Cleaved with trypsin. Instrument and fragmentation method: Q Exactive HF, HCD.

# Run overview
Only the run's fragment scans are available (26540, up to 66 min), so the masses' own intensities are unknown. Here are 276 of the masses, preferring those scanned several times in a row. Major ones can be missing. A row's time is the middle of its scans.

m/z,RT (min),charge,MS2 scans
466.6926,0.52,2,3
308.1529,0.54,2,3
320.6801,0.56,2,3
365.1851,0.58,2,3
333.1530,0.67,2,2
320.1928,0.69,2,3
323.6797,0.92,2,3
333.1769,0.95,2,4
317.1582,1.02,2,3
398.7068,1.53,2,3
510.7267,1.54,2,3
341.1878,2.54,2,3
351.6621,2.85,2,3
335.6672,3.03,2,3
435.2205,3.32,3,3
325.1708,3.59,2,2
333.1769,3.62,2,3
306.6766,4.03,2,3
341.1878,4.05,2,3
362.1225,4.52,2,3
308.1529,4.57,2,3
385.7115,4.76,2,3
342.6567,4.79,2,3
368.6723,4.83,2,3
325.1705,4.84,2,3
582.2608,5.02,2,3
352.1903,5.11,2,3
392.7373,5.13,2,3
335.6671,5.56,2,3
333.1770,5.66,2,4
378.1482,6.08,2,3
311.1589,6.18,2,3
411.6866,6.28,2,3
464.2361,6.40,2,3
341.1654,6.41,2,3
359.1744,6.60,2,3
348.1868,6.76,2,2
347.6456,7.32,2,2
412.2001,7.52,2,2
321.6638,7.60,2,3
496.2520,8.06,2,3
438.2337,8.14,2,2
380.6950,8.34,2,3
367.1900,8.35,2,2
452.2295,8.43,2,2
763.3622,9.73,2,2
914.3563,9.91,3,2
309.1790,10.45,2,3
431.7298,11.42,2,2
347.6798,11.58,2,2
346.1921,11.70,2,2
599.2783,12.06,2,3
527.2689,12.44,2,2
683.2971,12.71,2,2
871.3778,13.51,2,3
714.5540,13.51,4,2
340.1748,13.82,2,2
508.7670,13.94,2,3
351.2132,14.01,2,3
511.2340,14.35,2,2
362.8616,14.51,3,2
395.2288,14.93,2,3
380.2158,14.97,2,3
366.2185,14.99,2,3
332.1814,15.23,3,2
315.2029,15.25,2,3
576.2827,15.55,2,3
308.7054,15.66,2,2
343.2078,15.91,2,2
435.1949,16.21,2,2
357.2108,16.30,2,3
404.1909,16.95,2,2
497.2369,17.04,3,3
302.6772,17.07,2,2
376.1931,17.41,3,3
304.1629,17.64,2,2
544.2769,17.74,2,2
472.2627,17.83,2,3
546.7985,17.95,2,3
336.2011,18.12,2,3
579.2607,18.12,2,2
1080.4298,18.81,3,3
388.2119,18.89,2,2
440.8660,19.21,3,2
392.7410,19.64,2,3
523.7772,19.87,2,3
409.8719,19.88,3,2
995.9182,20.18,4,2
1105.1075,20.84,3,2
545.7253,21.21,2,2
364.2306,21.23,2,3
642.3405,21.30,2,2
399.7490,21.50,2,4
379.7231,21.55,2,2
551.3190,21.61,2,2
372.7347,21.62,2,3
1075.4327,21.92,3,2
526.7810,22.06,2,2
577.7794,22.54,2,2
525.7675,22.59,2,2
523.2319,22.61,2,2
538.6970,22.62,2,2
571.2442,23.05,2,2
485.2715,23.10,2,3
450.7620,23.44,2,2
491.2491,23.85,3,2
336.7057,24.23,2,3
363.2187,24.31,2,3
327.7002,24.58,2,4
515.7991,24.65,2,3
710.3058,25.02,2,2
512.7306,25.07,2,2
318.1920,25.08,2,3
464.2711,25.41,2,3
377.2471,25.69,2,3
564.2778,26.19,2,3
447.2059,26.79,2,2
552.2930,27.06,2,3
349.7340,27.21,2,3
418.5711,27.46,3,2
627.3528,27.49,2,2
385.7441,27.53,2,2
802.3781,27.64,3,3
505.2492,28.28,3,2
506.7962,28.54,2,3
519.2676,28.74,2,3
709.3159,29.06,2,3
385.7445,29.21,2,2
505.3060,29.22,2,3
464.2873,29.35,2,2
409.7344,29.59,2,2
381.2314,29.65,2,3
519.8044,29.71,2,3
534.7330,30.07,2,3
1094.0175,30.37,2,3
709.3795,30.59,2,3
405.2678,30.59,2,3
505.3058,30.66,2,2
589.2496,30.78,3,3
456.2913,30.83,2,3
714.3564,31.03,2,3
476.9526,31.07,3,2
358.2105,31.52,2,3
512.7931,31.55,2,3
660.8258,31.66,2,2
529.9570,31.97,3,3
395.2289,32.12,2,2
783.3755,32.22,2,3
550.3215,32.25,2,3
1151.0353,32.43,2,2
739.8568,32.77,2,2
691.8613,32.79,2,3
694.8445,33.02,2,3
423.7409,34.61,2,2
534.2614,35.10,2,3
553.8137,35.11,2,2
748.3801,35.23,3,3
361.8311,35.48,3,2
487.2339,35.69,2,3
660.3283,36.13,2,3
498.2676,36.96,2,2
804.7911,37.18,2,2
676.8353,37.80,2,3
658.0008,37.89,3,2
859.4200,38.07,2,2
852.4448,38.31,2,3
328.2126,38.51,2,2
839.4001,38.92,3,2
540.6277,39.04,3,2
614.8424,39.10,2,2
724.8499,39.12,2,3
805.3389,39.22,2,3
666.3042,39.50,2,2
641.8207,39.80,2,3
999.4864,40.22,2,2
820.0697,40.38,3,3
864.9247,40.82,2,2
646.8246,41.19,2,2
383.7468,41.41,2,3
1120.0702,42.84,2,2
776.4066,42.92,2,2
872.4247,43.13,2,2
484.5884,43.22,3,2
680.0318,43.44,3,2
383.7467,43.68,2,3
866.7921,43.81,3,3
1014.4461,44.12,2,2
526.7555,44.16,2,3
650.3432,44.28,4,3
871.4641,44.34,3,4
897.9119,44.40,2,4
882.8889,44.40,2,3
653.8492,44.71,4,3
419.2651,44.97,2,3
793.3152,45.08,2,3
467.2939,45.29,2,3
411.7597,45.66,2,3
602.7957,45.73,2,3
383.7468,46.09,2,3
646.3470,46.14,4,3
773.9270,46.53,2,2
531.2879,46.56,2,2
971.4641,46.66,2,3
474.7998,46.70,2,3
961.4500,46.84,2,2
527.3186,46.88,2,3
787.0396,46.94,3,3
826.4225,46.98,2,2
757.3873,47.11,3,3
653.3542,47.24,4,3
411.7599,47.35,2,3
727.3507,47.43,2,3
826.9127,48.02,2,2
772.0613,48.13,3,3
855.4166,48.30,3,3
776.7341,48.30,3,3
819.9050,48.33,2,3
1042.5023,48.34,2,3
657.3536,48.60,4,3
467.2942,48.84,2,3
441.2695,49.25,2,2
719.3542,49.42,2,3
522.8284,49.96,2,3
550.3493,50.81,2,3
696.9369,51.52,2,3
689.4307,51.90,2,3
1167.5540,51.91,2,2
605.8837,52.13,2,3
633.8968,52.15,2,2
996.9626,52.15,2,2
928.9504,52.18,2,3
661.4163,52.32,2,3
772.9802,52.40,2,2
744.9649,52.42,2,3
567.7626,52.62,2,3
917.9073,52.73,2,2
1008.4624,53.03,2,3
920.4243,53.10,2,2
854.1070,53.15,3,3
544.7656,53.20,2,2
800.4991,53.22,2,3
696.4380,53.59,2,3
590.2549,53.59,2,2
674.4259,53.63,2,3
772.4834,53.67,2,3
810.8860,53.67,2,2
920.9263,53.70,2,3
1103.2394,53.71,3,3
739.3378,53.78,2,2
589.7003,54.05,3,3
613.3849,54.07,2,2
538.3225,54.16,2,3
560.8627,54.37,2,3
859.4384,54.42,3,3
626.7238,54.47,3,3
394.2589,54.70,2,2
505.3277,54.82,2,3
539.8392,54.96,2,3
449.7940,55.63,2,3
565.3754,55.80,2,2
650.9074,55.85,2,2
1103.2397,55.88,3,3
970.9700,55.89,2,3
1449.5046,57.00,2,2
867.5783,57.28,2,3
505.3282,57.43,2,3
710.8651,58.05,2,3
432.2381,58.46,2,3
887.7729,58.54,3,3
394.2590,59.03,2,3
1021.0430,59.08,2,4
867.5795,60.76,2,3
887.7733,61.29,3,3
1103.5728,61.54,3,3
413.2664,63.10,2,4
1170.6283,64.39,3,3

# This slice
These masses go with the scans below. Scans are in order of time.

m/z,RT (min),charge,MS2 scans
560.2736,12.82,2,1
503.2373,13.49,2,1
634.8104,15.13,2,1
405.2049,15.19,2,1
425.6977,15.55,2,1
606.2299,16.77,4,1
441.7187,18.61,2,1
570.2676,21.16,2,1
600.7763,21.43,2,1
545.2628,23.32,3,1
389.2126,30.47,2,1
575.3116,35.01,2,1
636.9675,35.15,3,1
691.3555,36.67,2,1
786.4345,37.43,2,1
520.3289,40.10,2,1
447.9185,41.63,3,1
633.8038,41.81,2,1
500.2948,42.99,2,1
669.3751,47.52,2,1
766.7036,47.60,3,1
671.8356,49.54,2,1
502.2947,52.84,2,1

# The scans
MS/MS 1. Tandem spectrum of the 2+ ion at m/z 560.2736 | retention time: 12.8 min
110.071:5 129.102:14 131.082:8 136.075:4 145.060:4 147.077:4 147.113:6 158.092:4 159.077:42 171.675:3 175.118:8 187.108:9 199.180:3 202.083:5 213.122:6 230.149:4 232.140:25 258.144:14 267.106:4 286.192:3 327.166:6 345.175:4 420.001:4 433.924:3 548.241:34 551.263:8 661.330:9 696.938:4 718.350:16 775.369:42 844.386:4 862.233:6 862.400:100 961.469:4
Top hit: TGVSGGISNDGR
P(correct): 99%
Annotated peaks: y1 = 175.118, y2 = 232.140, y5 = 548.241, y6 = 661.330, y7 = 718.350, y8 = 775.369, y9 = 862.400, y10 = 961.469, b2 = 159.077, b3 = 258.144, b4 = 345.175, y1-NH3 = 158.092, y9-H2O = 844.386, b4-H2O = 327.166, a2 = 131.082, a3 = 230.149, precursor-H2O^2 = 551.263, internal SG = 145.060, internal VS = 187.108, internal SN = 202.083

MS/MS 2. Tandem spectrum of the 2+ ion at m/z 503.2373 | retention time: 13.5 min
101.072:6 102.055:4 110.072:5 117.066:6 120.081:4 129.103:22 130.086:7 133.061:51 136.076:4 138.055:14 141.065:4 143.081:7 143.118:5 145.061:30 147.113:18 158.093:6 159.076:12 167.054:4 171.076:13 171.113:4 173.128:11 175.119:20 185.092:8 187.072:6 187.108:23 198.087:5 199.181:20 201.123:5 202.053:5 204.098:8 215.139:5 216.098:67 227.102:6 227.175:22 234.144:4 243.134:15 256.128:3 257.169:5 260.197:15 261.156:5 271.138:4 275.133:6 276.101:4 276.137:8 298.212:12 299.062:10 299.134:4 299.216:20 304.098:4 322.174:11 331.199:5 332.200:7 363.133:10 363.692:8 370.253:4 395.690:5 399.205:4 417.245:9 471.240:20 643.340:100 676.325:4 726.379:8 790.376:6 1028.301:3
Top hit: SGAM(+15.99)PEIER
P(correct): 98%
Annotated peaks: y1 = 175.119, y3 = 417.245, y5 = 643.340, y5^2 = 322.174, y6 = 790.376, y6^2 = 395.690, b2 = 145.061, b3 = 216.098, b4 = 363.133, y1-NH3 = 158.093, y6-CH4SO = 726.379, y6-CH4SO^2 = 363.692, b3-H2O = 198.087, b4-CH4SO = 299.134, a2 = 117.066, precursor-CH4SO^2 = 471.240, internal GAM(+15.99) = 276.101, Imm-E = 102.055

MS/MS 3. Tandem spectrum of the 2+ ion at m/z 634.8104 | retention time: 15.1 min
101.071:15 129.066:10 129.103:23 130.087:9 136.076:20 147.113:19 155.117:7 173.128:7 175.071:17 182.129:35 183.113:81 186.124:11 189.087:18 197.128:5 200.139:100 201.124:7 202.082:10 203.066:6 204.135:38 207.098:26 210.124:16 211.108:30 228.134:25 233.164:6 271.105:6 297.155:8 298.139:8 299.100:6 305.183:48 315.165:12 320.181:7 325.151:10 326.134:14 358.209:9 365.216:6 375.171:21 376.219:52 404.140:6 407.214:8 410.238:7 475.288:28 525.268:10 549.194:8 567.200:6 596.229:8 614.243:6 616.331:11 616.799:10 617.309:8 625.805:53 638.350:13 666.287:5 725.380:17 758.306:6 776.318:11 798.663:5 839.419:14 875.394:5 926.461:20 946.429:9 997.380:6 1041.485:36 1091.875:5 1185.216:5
Top hit: QVDSNSYVATGK
P(correct): 99%
Annotated peaks: y1 = 147.113, y2 = 204.135, y3 = 305.183, y4 = 376.219, y5 = 475.288, y6 = 638.350, y7 = 725.380, y8 = 839.419, y9 = 926.461, y10 = 1041.485, b2 = 228.134, y1-H2O = 129.103, y1-NH3 = 130.087, y2-H2O = 186.124, y4-H2O = 358.209, b2-H2O = 210.124, b2-NH3 = 211.108, b3-H2O = 325.151, b3-NH3 = 326.134, b6-NH3 = 614.243, b7-H2O = 776.318, b8-H2O = 875.394, b9-H2O = 946.429, a1 = 101.071, a2 = 200.139, a3 = 315.165, precursor-H2O^2 = 625.805, internal DS-CO = 175.071, internal SN = 202.082, internal DS = 203.066, internal DSNS = 404.140, Imm-Y = 136.076

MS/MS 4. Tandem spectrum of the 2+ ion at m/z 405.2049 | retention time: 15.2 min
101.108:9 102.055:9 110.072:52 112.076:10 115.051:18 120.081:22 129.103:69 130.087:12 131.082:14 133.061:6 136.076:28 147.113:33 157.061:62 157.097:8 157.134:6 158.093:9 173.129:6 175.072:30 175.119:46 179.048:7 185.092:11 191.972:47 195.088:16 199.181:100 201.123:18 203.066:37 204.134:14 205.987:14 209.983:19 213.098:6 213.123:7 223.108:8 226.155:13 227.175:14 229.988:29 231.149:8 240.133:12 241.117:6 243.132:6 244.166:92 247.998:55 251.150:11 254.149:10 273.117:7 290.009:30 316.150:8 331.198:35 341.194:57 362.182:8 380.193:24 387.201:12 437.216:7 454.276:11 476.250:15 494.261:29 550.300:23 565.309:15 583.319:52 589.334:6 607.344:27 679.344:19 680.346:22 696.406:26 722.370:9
Top hit: SDIYSPK
P(correct): 99%
Annotated peaks: y1 = 147.113, y2 = 244.166, y3 = 331.198, y4 = 494.261, y5 = 607.344, y6 = 722.370, b2 = 203.066, b3 = 316.150, y1-H2O = 129.103, y1-NH3 = 130.087, y2-H2O = 226.155, y4-H2O = 476.250, y5-H2O = 589.334, a2 = 175.072, Imm-K = 101.108, Imm-Y = 136.076

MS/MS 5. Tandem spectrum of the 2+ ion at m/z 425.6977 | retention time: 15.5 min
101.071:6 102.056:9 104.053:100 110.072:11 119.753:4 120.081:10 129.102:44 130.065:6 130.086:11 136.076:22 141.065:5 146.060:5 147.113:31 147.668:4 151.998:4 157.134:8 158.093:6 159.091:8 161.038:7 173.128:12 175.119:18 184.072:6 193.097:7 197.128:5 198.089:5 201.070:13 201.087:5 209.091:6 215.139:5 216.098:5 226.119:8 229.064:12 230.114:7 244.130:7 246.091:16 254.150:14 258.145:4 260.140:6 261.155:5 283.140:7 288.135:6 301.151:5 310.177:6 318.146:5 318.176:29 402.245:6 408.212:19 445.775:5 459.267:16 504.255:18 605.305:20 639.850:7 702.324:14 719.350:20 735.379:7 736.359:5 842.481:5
Top hit: MNTWGNK
P(correct): 99%
Annotated peaks: y1 = 147.113, y2 = 261.155, y3 = 318.176, y4 = 504.255, y5 = 605.305, y6 = 719.350, b2 = 246.091, y1-H2O = 129.102, y1-NH3 = 130.086, y2-NH3 = 244.130, y3-NH3 = 301.151, y6-NH3 = 702.324, b2-NH3 = 229.064, internal NT-H2O = 198.089, internal NT = 216.098, internal TW-CO = 260.140, internal TW = 288.135, Imm-M = 104.053, Imm-W = 159.091

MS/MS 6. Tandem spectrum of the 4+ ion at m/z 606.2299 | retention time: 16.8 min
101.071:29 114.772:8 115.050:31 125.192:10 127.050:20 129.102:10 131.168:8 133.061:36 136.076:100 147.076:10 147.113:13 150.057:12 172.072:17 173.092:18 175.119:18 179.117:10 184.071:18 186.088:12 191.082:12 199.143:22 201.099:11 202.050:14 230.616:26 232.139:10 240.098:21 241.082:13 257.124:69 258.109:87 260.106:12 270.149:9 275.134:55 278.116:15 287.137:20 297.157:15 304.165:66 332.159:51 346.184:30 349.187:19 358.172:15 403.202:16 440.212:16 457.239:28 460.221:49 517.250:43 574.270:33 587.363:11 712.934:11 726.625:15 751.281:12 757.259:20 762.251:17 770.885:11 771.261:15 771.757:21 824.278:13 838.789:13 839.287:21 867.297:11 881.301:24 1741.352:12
Top hit: no reliable match

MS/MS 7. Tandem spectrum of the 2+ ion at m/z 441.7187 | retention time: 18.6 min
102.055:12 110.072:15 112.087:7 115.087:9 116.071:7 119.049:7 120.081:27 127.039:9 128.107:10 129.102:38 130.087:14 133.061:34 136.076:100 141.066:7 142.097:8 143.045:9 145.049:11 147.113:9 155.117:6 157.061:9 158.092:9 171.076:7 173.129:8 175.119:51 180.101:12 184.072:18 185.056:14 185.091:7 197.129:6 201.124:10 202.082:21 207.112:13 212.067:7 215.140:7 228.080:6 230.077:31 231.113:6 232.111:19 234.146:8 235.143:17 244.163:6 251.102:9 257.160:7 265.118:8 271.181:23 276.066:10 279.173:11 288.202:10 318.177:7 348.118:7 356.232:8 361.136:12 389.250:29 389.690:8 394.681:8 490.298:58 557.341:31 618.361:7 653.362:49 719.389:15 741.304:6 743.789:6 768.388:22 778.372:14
Top hit: NDYTTLR
P(correct): 99%
Annotated peaks: y1 = 175.119, y2 = 288.202, y3 = 389.250, y4 = 490.298, y5 = 653.362, y6 = 768.388, b2 = 230.077, y1-NH3 = 158.092, y5-H2O^2 = 318.177, b2-H2O = 212.067, a2 = 202.082, internal TL-H2O = 197.129, internal TL = 215.140, internal YT = 265.118, Imm-R-NH3 = 112.087, Imm-Y = 136.076

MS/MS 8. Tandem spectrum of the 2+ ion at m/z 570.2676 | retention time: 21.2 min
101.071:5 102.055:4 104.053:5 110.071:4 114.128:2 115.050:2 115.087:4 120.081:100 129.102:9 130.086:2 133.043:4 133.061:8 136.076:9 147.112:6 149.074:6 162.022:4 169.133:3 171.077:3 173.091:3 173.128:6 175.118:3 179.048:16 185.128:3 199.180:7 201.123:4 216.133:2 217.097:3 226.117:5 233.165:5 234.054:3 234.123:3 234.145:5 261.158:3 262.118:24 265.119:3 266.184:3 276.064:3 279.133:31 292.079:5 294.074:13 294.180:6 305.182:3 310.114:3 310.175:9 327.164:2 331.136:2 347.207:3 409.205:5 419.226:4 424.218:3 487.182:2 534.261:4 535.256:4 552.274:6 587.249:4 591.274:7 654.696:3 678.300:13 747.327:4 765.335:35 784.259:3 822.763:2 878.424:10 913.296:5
Top hit: GGFLSSGDNASK
P(correct): 99%
Annotated peaks: y1 = 147.112, y2 = 234.145, y3 = 305.182, y4 = 419.226, y5 = 534.261, y6 = 591.274, y7 = 678.300, y8 = 765.335, y9 = 878.424, b2 = 115.050, b3 = 262.118, y1-H2O = 129.102, y1-NH3 = 130.086, y2-H2O = 216.133, y8-H2O = 747.327, a3 = 234.123, internal LS-CO = 173.128, internal LS = 201.123, internal FL-CO = 233.165, internal FL = 261.158, Imm-F = 120.081

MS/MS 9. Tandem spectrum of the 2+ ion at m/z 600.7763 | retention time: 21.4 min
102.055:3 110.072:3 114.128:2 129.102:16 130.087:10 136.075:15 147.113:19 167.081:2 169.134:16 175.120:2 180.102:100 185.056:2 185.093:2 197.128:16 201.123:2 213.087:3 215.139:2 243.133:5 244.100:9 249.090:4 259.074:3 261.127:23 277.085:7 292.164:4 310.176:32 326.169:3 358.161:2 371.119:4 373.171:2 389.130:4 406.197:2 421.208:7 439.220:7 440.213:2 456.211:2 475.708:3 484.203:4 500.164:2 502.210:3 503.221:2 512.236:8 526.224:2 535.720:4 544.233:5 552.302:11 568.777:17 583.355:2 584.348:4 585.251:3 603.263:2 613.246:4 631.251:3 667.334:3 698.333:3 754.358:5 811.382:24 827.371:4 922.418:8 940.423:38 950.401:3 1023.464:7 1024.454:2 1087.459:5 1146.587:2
Top hit: LM(+15.99)EGSDLEYK
P(correct): 99%
Annotated peaks: y1 = 147.113, y2 = 310.176, y3 = 439.220, y4 = 552.302, y5 = 667.334, y6 = 754.358, y7 = 811.382, y7^2 = 406.197, y8 = 940.423, y9 = 1087.459, y9^2 = 544.233, b2 = 261.127, y1-H2O = 129.102, y1-NH3 = 130.087, y2-H2O = 292.164, y3-H2O = 421.208, y8-H2O = 922.418, y9-CH4SO = 1023.464, y9-CH4SO^2 = 512.236, y9-NH3^2 = 535.720, b2-CH4SO = 197.128, b3-CH4SO = 326.169, b6-CH4SO = 585.251, b7-CH4SO = 698.333, precursor-CH4SO^2 = 568.777, internal LE-CO = 215.139, internal LE = 243.133, internal M(+15.99)E-CO = 249.090, internal M(+15.99)E-H2O = 259.074, internal M(+15.99)E = 277.085, internal DLE = 358.161, internal GSDL = 373.171, internal EGSD = 389.130, Imm-E = 102.055, Imm-Y = 136.075

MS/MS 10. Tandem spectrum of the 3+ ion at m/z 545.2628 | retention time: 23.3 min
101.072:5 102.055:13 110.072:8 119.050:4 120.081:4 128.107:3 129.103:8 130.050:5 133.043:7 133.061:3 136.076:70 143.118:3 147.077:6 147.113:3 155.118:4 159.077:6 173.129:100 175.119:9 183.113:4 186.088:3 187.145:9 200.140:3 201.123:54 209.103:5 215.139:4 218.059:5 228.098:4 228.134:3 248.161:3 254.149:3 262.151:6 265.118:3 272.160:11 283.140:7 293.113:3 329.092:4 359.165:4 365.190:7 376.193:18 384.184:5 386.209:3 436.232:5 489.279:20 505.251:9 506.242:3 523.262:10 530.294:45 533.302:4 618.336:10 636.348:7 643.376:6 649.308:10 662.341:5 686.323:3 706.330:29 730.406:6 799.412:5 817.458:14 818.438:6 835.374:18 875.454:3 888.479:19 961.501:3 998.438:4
Top hit: LNHASIYEGC(+57.02)INSR
P(correct): 99%
Annotated peaks: y1 = 175.119, y2 = 262.151, y3 = 376.193, y4 = 489.279, y5 = 649.308, y6 = 706.330, y7 = 835.374, y8 = 998.438, b2 = 228.134, b3 = 365.190, b4 = 436.232, b5 = 523.262, b6 = 636.348, b7 = 799.412, y3-NH3 = 359.165, b5-H2O = 505.251, b5-NH3 = 506.242, b6-H2O = 618.336, a2 = 200.140, internal ASI-H2O = 254.149, internal ASI = 272.160, Imm-E = 102.055, Imm-H = 110.072, Imm-C(cam) = 133.043, Imm-Y = 136.076

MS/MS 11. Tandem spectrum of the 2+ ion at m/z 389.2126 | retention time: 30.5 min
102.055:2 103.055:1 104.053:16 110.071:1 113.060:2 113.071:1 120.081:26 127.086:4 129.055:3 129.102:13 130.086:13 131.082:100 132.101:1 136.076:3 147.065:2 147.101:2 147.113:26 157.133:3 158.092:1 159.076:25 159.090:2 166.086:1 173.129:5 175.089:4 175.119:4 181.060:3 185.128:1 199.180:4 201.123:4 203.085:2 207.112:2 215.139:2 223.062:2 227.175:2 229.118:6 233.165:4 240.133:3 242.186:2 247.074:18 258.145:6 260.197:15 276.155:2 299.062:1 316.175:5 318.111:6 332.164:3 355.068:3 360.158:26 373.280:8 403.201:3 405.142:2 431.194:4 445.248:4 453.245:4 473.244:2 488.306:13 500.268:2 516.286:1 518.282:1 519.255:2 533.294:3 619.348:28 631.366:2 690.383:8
Top hit: SAMDLIK
P(correct): 99%
Annotated peaks: y1 = 147.113, y2 = 260.197, y3 = 373.280, y4 = 488.306, y5 = 619.348, y6 = 690.383, b2 = 159.076, b4 = 405.142, y1-H2O = 129.102, y1-NH3 = 130.086, y2-H2O = 242.186, a2 = 131.082, internal AM-CO = 175.089, internal LI-CO = 199.180, internal DL-CO = 201.123, internal AM = 203.085, internal LI = 227.175, internal DL = 229.118, internal MD = 247.074, internal AMD = 318.111, internal MDL = 360.158, internal AMDL = 431.194, internal MDLI = 473.244, Imm-M = 104.053

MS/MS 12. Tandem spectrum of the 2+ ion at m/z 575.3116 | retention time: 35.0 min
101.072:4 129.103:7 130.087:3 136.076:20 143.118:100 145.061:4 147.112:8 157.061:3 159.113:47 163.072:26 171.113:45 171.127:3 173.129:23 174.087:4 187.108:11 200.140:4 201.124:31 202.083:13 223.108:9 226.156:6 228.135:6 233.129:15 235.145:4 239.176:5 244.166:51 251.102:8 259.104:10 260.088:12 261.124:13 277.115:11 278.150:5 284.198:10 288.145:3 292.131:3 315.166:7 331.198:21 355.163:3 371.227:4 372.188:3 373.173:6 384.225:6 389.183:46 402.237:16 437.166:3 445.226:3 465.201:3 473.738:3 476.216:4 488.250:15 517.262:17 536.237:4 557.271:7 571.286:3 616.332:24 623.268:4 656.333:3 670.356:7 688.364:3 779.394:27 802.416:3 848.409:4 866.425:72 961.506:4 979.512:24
Top hit: GIISYVDASPK
P(correct): 99%
Annotated peaks: y1 = 147.112, y2 = 244.166, y3 = 331.198, y4 = 402.237, y5 = 517.262, y6 = 616.332, y7 = 779.394, y8 = 866.425, y9 = 979.512, b2 = 171.113, b3 = 284.198, b4 = 371.227, y1-H2O = 129.103, y1-NH3 = 130.087, y2-H2O = 226.156, y4-H2O = 384.225, y8-H2O = 848.409, y9-H2O = 961.506, a2 = 143.118, internal IS-CO = 173.129, internal IS = 201.124, internal SY-CO = 223.108, internal SY = 251.102, internal VDAS = 373.173, internal SYVD = 465.201, Imm-Y = 136.076

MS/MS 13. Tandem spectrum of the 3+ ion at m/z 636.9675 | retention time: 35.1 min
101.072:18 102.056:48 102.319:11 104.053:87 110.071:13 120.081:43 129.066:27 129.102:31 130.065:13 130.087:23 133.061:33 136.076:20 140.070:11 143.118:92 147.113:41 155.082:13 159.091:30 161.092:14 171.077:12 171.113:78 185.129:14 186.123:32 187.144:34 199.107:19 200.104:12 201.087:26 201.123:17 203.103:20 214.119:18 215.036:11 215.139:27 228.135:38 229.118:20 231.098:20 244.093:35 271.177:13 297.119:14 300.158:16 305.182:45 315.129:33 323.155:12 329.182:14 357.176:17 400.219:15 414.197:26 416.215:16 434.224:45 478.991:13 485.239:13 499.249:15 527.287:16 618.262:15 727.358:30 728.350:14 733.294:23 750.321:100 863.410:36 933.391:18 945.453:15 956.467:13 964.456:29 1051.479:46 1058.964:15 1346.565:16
Top hit: VAGADIAEMSTLNSDEGTK
P(correct): 99%
Annotated peaks: y1 = 147.113, y3 = 305.182, y4 = 434.224, y7 = 750.321, y8 = 863.410, y9 = 964.456, y10 = 1051.479, b2 = 171.113, b3 = 228.135, b5 = 414.197, b6 = 527.287, b8 = 727.358, y1-H2O = 129.102, y1-NH3 = 130.087, y4-H2O = 416.215, y7-NH3 = 733.294, a2 = 143.118, internal AG-CO = 101.072, internal AG = 129.066, internal IA = 185.129, internal TL-CO = 187.144, internal AGA = 200.104, internal AE = 201.087, internal DI-CO = 201.123, internal TL = 215.139, internal DI = 229.118, internal GAD = 244.093, internal ADI = 300.158, internal AGAD = 315.129, internal TLN = 329.182, internal GADI = 357.176, Imm-E = 102.056, Imm-M = 104.053

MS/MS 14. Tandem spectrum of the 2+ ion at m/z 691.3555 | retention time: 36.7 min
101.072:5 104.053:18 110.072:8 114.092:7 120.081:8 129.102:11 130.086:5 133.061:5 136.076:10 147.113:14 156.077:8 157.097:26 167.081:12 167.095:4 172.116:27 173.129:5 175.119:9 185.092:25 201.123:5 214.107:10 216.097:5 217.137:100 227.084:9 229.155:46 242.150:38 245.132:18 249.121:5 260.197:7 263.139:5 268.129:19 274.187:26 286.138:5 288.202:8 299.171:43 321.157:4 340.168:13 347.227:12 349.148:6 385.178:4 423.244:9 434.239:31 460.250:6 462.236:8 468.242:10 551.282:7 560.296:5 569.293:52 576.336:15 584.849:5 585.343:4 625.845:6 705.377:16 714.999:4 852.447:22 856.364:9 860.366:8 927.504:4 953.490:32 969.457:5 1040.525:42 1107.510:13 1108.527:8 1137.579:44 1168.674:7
Top hit: MLPSTFETQSLK
P(correct): 99%
Annotated peaks: y1 = 147.113, y2 = 260.197, y3 = 347.227, y5 = 576.336, y6 = 705.377, y7 = 852.447, y8 = 953.490, y9 = 1040.525, y10 = 1137.579, y10^2 = 569.293, b2 = 245.132, y1-H2O = 129.102, y1-NH3 = 130.086, y8-H2O^2 = 468.242, a2 = 217.137, internal PS-CO = 157.097, internal PS-H2O = 167.081, internal SL-CO = 173.129, internal PS = 185.092, internal SL = 201.123, internal QS = 216.097, internal TF = 249.121, internal PST-H2O = 268.129, internal PST = 286.138, Imm-Q = 101.072, Imm-M = 104.053, Imm-F = 120.081

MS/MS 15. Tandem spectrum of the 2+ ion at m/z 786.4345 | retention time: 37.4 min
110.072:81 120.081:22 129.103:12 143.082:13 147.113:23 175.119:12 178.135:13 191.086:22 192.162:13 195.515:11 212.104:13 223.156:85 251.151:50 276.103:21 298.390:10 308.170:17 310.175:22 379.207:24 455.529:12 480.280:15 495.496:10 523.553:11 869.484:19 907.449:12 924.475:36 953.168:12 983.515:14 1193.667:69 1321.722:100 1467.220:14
Top hit: HIGAPLNPIVNVGDR
P(correct): 90%
Annotated peaks: y1 = 175.119, y8 = 869.484, y9 = 983.515, y11 = 1193.667, y13 = 1321.722, b2 = 251.151, b3 = 308.170, b4 = 379.207, a2 = 223.156, internal NP = 212.104, Imm-H = 110.072

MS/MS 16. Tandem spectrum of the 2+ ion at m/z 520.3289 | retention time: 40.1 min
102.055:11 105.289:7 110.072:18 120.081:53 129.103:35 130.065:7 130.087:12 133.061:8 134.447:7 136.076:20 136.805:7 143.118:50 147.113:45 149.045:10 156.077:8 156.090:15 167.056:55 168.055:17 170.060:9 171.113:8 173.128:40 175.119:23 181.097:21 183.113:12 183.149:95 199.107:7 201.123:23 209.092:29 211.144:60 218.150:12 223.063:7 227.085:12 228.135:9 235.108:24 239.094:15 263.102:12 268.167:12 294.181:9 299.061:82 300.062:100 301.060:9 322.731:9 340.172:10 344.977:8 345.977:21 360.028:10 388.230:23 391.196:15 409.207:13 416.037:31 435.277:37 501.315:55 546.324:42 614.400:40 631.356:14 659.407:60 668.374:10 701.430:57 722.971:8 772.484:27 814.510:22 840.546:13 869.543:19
Top hit: GLPLIGATVAK
P(correct): 99%
Annotated peaks: y1 = 147.113, y2 = 218.150, y6 = 546.324, y7 = 659.407, y8 = 772.484, y9 = 869.543, y9^2 = 435.277, b2 = 171.113, b3 = 268.167, y1-H2O = 129.103, y1-NH3 = 130.087, y2-NH3 = 201.123, a2 = 143.118

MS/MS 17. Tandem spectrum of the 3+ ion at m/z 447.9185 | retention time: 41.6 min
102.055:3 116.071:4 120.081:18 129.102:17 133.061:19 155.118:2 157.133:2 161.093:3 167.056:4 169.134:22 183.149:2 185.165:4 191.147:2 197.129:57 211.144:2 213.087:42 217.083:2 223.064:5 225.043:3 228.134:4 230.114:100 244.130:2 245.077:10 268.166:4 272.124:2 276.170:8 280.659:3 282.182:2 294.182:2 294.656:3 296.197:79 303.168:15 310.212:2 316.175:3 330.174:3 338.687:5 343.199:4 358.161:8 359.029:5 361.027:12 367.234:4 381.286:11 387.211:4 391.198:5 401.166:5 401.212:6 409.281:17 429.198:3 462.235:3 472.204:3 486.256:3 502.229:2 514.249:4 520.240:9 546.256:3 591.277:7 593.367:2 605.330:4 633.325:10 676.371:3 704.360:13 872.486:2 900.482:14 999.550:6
Top hit: FKDEIAPVVIPN
P(correct): 99%
Annotated peaks: y1 = 133.061, y2 = 230.114, y3 = 343.199, b2 = 276.170, b3 = 391.198, b4 = 520.240, b5 = 633.325, b6 = 704.360, b7^2 = 401.212, b8 = 900.482, b9 = 999.550, y2-NH3 = 213.087, b4-H2O = 502.229, a5 = 605.330, a6 = 676.371, a8 = 872.486, internal PV-CO = 169.134, internal IP-CO = 183.149, internal PV = 197.129, internal IP = 211.144, internal DE-CO = 217.083, internal KD = 244.130, internal DE = 245.077, internal APV = 268.166, internal IAP = 282.182, internal PVV = 296.197, internal VIP = 310.212, internal DEI = 358.161, internal APVV = 367.234, internal PVVI = 409.281, internal DEIA = 429.198, internal KDEI = 486.256, Imm-E = 102.055, Imm-F = 120.081

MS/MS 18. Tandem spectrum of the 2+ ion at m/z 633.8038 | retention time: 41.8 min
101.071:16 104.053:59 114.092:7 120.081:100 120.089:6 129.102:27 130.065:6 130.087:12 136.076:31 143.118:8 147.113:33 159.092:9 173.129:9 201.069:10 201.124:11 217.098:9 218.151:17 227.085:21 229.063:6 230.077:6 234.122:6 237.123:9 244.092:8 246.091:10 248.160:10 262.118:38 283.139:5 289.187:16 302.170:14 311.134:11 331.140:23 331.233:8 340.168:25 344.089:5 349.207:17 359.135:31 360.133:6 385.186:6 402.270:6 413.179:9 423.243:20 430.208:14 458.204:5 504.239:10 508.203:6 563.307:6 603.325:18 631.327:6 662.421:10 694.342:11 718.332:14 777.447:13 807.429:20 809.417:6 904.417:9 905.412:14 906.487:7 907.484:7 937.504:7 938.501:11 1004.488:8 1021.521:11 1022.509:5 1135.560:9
Top hit: MNDEDLFLAAK
P(correct): 99%
Annotated peaks: y1 = 147.113, y2 = 218.151, y3 = 289.187, y4 = 402.270, y6 = 662.421, y7 = 777.447, y8 = 906.487, y9 = 1021.521, y10 = 1135.560, b2 = 246.091, y1-H2O = 129.102, y1-NH3 = 130.087, y2-NH3 = 201.124, y9-NH3 = 1004.488, b2-NH3 = 229.063, b3-NH3 = 344.089, Imm-M = 104.053, Imm-F = 120.081, y8 iso1 = 907.484

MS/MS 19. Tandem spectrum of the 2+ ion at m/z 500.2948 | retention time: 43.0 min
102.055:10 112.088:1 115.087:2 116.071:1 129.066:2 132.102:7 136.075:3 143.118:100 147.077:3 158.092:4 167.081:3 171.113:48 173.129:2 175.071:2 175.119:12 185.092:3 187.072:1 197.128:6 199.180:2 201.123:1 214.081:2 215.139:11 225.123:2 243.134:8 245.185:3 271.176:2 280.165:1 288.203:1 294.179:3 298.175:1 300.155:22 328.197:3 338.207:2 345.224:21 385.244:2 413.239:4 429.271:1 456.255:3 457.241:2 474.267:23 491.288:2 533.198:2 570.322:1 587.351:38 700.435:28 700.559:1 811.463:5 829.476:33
Top hit: GIEIIEGLR
P(correct): 99%
Annotated peaks: y1 = 175.119, y2 = 288.203, y3 = 345.224, y4 = 474.267, y5 = 587.351, y5^2 = 294.179, y6 = 700.435, y7 = 829.476, b2 = 171.113, b3 = 300.155, b4 = 413.239, y1-NH3 = 158.092, y2-NH3 = 271.176, y3-NH3 = 328.197, y4-H2O = 456.255, y4-NH3 = 457.241, y5-NH3 = 570.322, y7-H2O = 811.463, a2 = 143.118, a4 = 385.244, precursor-H2O^2 = 491.288, internal EG = 187.072, internal IE-CO = 215.139, internal IE-H2O = 225.123, internal IE = 243.134, Imm-E = 102.055, Imm-R-NH3 = 112.088

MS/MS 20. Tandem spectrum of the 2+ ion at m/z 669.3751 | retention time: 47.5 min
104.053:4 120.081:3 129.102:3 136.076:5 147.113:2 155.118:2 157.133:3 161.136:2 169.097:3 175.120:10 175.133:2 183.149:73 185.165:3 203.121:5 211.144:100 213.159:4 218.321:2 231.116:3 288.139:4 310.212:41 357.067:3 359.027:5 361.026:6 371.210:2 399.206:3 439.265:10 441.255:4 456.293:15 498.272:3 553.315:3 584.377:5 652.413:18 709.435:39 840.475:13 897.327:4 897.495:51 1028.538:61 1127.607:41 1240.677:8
Top hit: PLVMGMGPVPAIR
P(correct): 99%
Annotated peaks: y1 = 175.120, y4 = 456.293, y6 = 652.413, y7 = 709.435, y8 = 840.475, y9 = 897.495, y10 = 1028.538, y11 = 1127.607, b2 = 211.144, b3 = 310.212, b4 = 441.255, b5 = 498.272, y4-NH3 = 439.265, a2 = 183.149, internal PA = 169.097, internal LV-CO = 185.165, internal VM-CO = 203.121, internal LV = 213.159, internal VM = 231.116, internal VMG = 288.139, Imm-M = 104.053

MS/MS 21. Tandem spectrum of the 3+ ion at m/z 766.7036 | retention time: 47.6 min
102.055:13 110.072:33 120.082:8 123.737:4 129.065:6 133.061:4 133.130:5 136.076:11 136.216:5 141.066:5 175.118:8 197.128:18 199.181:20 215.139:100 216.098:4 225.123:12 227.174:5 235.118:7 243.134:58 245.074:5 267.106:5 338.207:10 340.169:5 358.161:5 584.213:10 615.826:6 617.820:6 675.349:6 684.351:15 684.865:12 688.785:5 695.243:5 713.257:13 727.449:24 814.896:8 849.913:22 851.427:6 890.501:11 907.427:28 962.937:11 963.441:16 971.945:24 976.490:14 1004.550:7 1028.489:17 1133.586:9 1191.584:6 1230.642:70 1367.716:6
Top hit: ELLEDAMEHPENYPQLTIR
P(correct): 99%
Annotated peaks: y1 = 175.118, y6 = 727.449, y7 = 890.501, y8 = 1004.550, y9 = 1133.586, y10 = 1230.642, y10^2 = 615.826, y11 = 1367.716, y11^2 = 684.351, y14^2 = 849.913, y15^2 = 907.427, y16^2 = 971.945, y17^2 = 1028.489, b2 = 243.134, y11-H2O^2 = 675.349, y16-H2O^2 = 962.937, y16-NH3^2 = 963.441, b2-H2O = 225.123, b3-H2O = 338.207, a1 = 102.055, a2 = 215.139, internal LL-CO = 199.181, internal LL = 227.174, internal HP = 235.118, internal ED = 245.074, internal EH = 267.106, internal LED = 358.161, Imm-H = 110.072, Imm-Y = 136.076

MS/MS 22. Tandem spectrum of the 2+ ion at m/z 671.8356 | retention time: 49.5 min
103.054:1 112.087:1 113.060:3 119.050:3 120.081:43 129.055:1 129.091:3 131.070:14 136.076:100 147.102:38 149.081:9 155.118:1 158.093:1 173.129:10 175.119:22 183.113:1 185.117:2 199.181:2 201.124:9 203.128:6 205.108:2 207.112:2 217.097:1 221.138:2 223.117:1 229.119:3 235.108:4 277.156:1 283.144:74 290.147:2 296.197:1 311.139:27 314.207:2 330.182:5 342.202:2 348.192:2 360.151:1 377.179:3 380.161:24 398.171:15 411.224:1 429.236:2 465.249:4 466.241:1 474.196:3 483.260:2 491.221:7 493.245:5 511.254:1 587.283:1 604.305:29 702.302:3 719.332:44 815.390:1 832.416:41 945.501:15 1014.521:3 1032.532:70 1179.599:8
Top hit: YFSLIDLNSDR
P(correct): 99%
Annotated peaks: y1 = 175.119, y2 = 290.147, y3 = 377.179, y4 = 491.221, y5 = 604.305, y6 = 719.332, y7 = 832.416, y8 = 945.501, y9 = 1032.532, y10 = 1179.599, b2 = 311.139, b3 = 398.171, b4 = 511.254, y1-NH3 = 158.093, y3-NH3 = 360.151, y4-NH3 = 474.196, y5-NH3 = 587.283, y6-NH3 = 702.302, y7-NH3 = 815.390, y9-H2O = 1014.521, b3-H2O = 380.161, b4-H2O = 493.245, a2 = 283.144, a4 = 483.260, internal SL-CO = 173.129, internal SL-H2O = 183.113, internal SL = 201.124, internal FS-CO = 207.112, internal FS-H2O = 217.097, internal ID = 229.119, internal FS = 235.108, internal SLI-H2O = 296.197, internal SLI = 314.207, internal FSL-H2O = 330.182, internal LID = 342.202, internal FSL = 348.192, internal SLID = 429.236, Imm-R-NH3 = 112.087, Imm-F = 120.081, Imm-Y = 136.076

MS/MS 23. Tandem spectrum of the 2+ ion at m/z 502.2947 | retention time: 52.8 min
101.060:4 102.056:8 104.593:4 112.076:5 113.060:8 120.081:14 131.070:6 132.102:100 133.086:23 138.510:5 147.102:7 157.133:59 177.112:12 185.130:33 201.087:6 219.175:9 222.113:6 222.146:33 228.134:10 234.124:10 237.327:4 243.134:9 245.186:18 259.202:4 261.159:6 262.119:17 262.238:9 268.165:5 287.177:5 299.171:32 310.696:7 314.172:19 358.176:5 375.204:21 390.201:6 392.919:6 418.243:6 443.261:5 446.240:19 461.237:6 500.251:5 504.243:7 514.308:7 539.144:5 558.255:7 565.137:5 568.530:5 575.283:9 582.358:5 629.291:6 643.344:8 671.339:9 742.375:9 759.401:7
Top hit: ALNFLEALI
P(correct): 95%
Annotated peaks: y1 = 132.102, y2 = 245.186, b2 = 185.130, b3 = 299.171, b4 = 446.240, b7 = 759.401, b6-NH3 = 671.339, b7-NH3 = 742.375, a2 = 157.133, a4 = 418.243, internal EA = 201.087, internal LN = 228.134, internal NF-CO = 234.124, internal LE = 243.134, internal FL = 261.159, internal NF = 262.119, internal LEA = 314.172, internal LNF = 375.204, internal FLE = 390.201, internal FLEA = 461.237, internal NFLE = 504.243, Imm-E = 102.056, Imm-F = 120.081

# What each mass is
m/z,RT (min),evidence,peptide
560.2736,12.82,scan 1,TGVSGGISNDGR
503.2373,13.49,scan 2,SGAM(+15.99)PEIER
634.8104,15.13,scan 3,QVDSNSYVATGK
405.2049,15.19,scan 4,SDIYSPK
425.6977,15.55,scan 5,MNTWGNK
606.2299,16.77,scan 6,not assigned
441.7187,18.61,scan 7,NDYTTLR
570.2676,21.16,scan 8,GGFLSSGDNASK
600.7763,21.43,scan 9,LM(+15.99)EGSDLEYK
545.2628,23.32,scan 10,LNHASIYEGC(+57.02)INSR
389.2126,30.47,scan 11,SAMDLIK
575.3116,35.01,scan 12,GIISYVDASPK
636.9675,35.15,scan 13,VAGADIAEMSTLNSDEGTK
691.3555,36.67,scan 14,MLPSTFETQSLK
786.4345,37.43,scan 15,HIGAPLNPIVNVGDR
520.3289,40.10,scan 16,GLPLIGATVAK
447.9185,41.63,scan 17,FKDEIAPVVIPN
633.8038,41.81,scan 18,MNDEDLFLAAK
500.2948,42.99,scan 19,GIEIIEGLR
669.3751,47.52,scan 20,PLVMGMGPVPAIR
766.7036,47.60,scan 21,ELLEDAMEHPENYPQLTIR
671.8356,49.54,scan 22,YFSLIDLNSDR
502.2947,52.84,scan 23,ALNFLEALI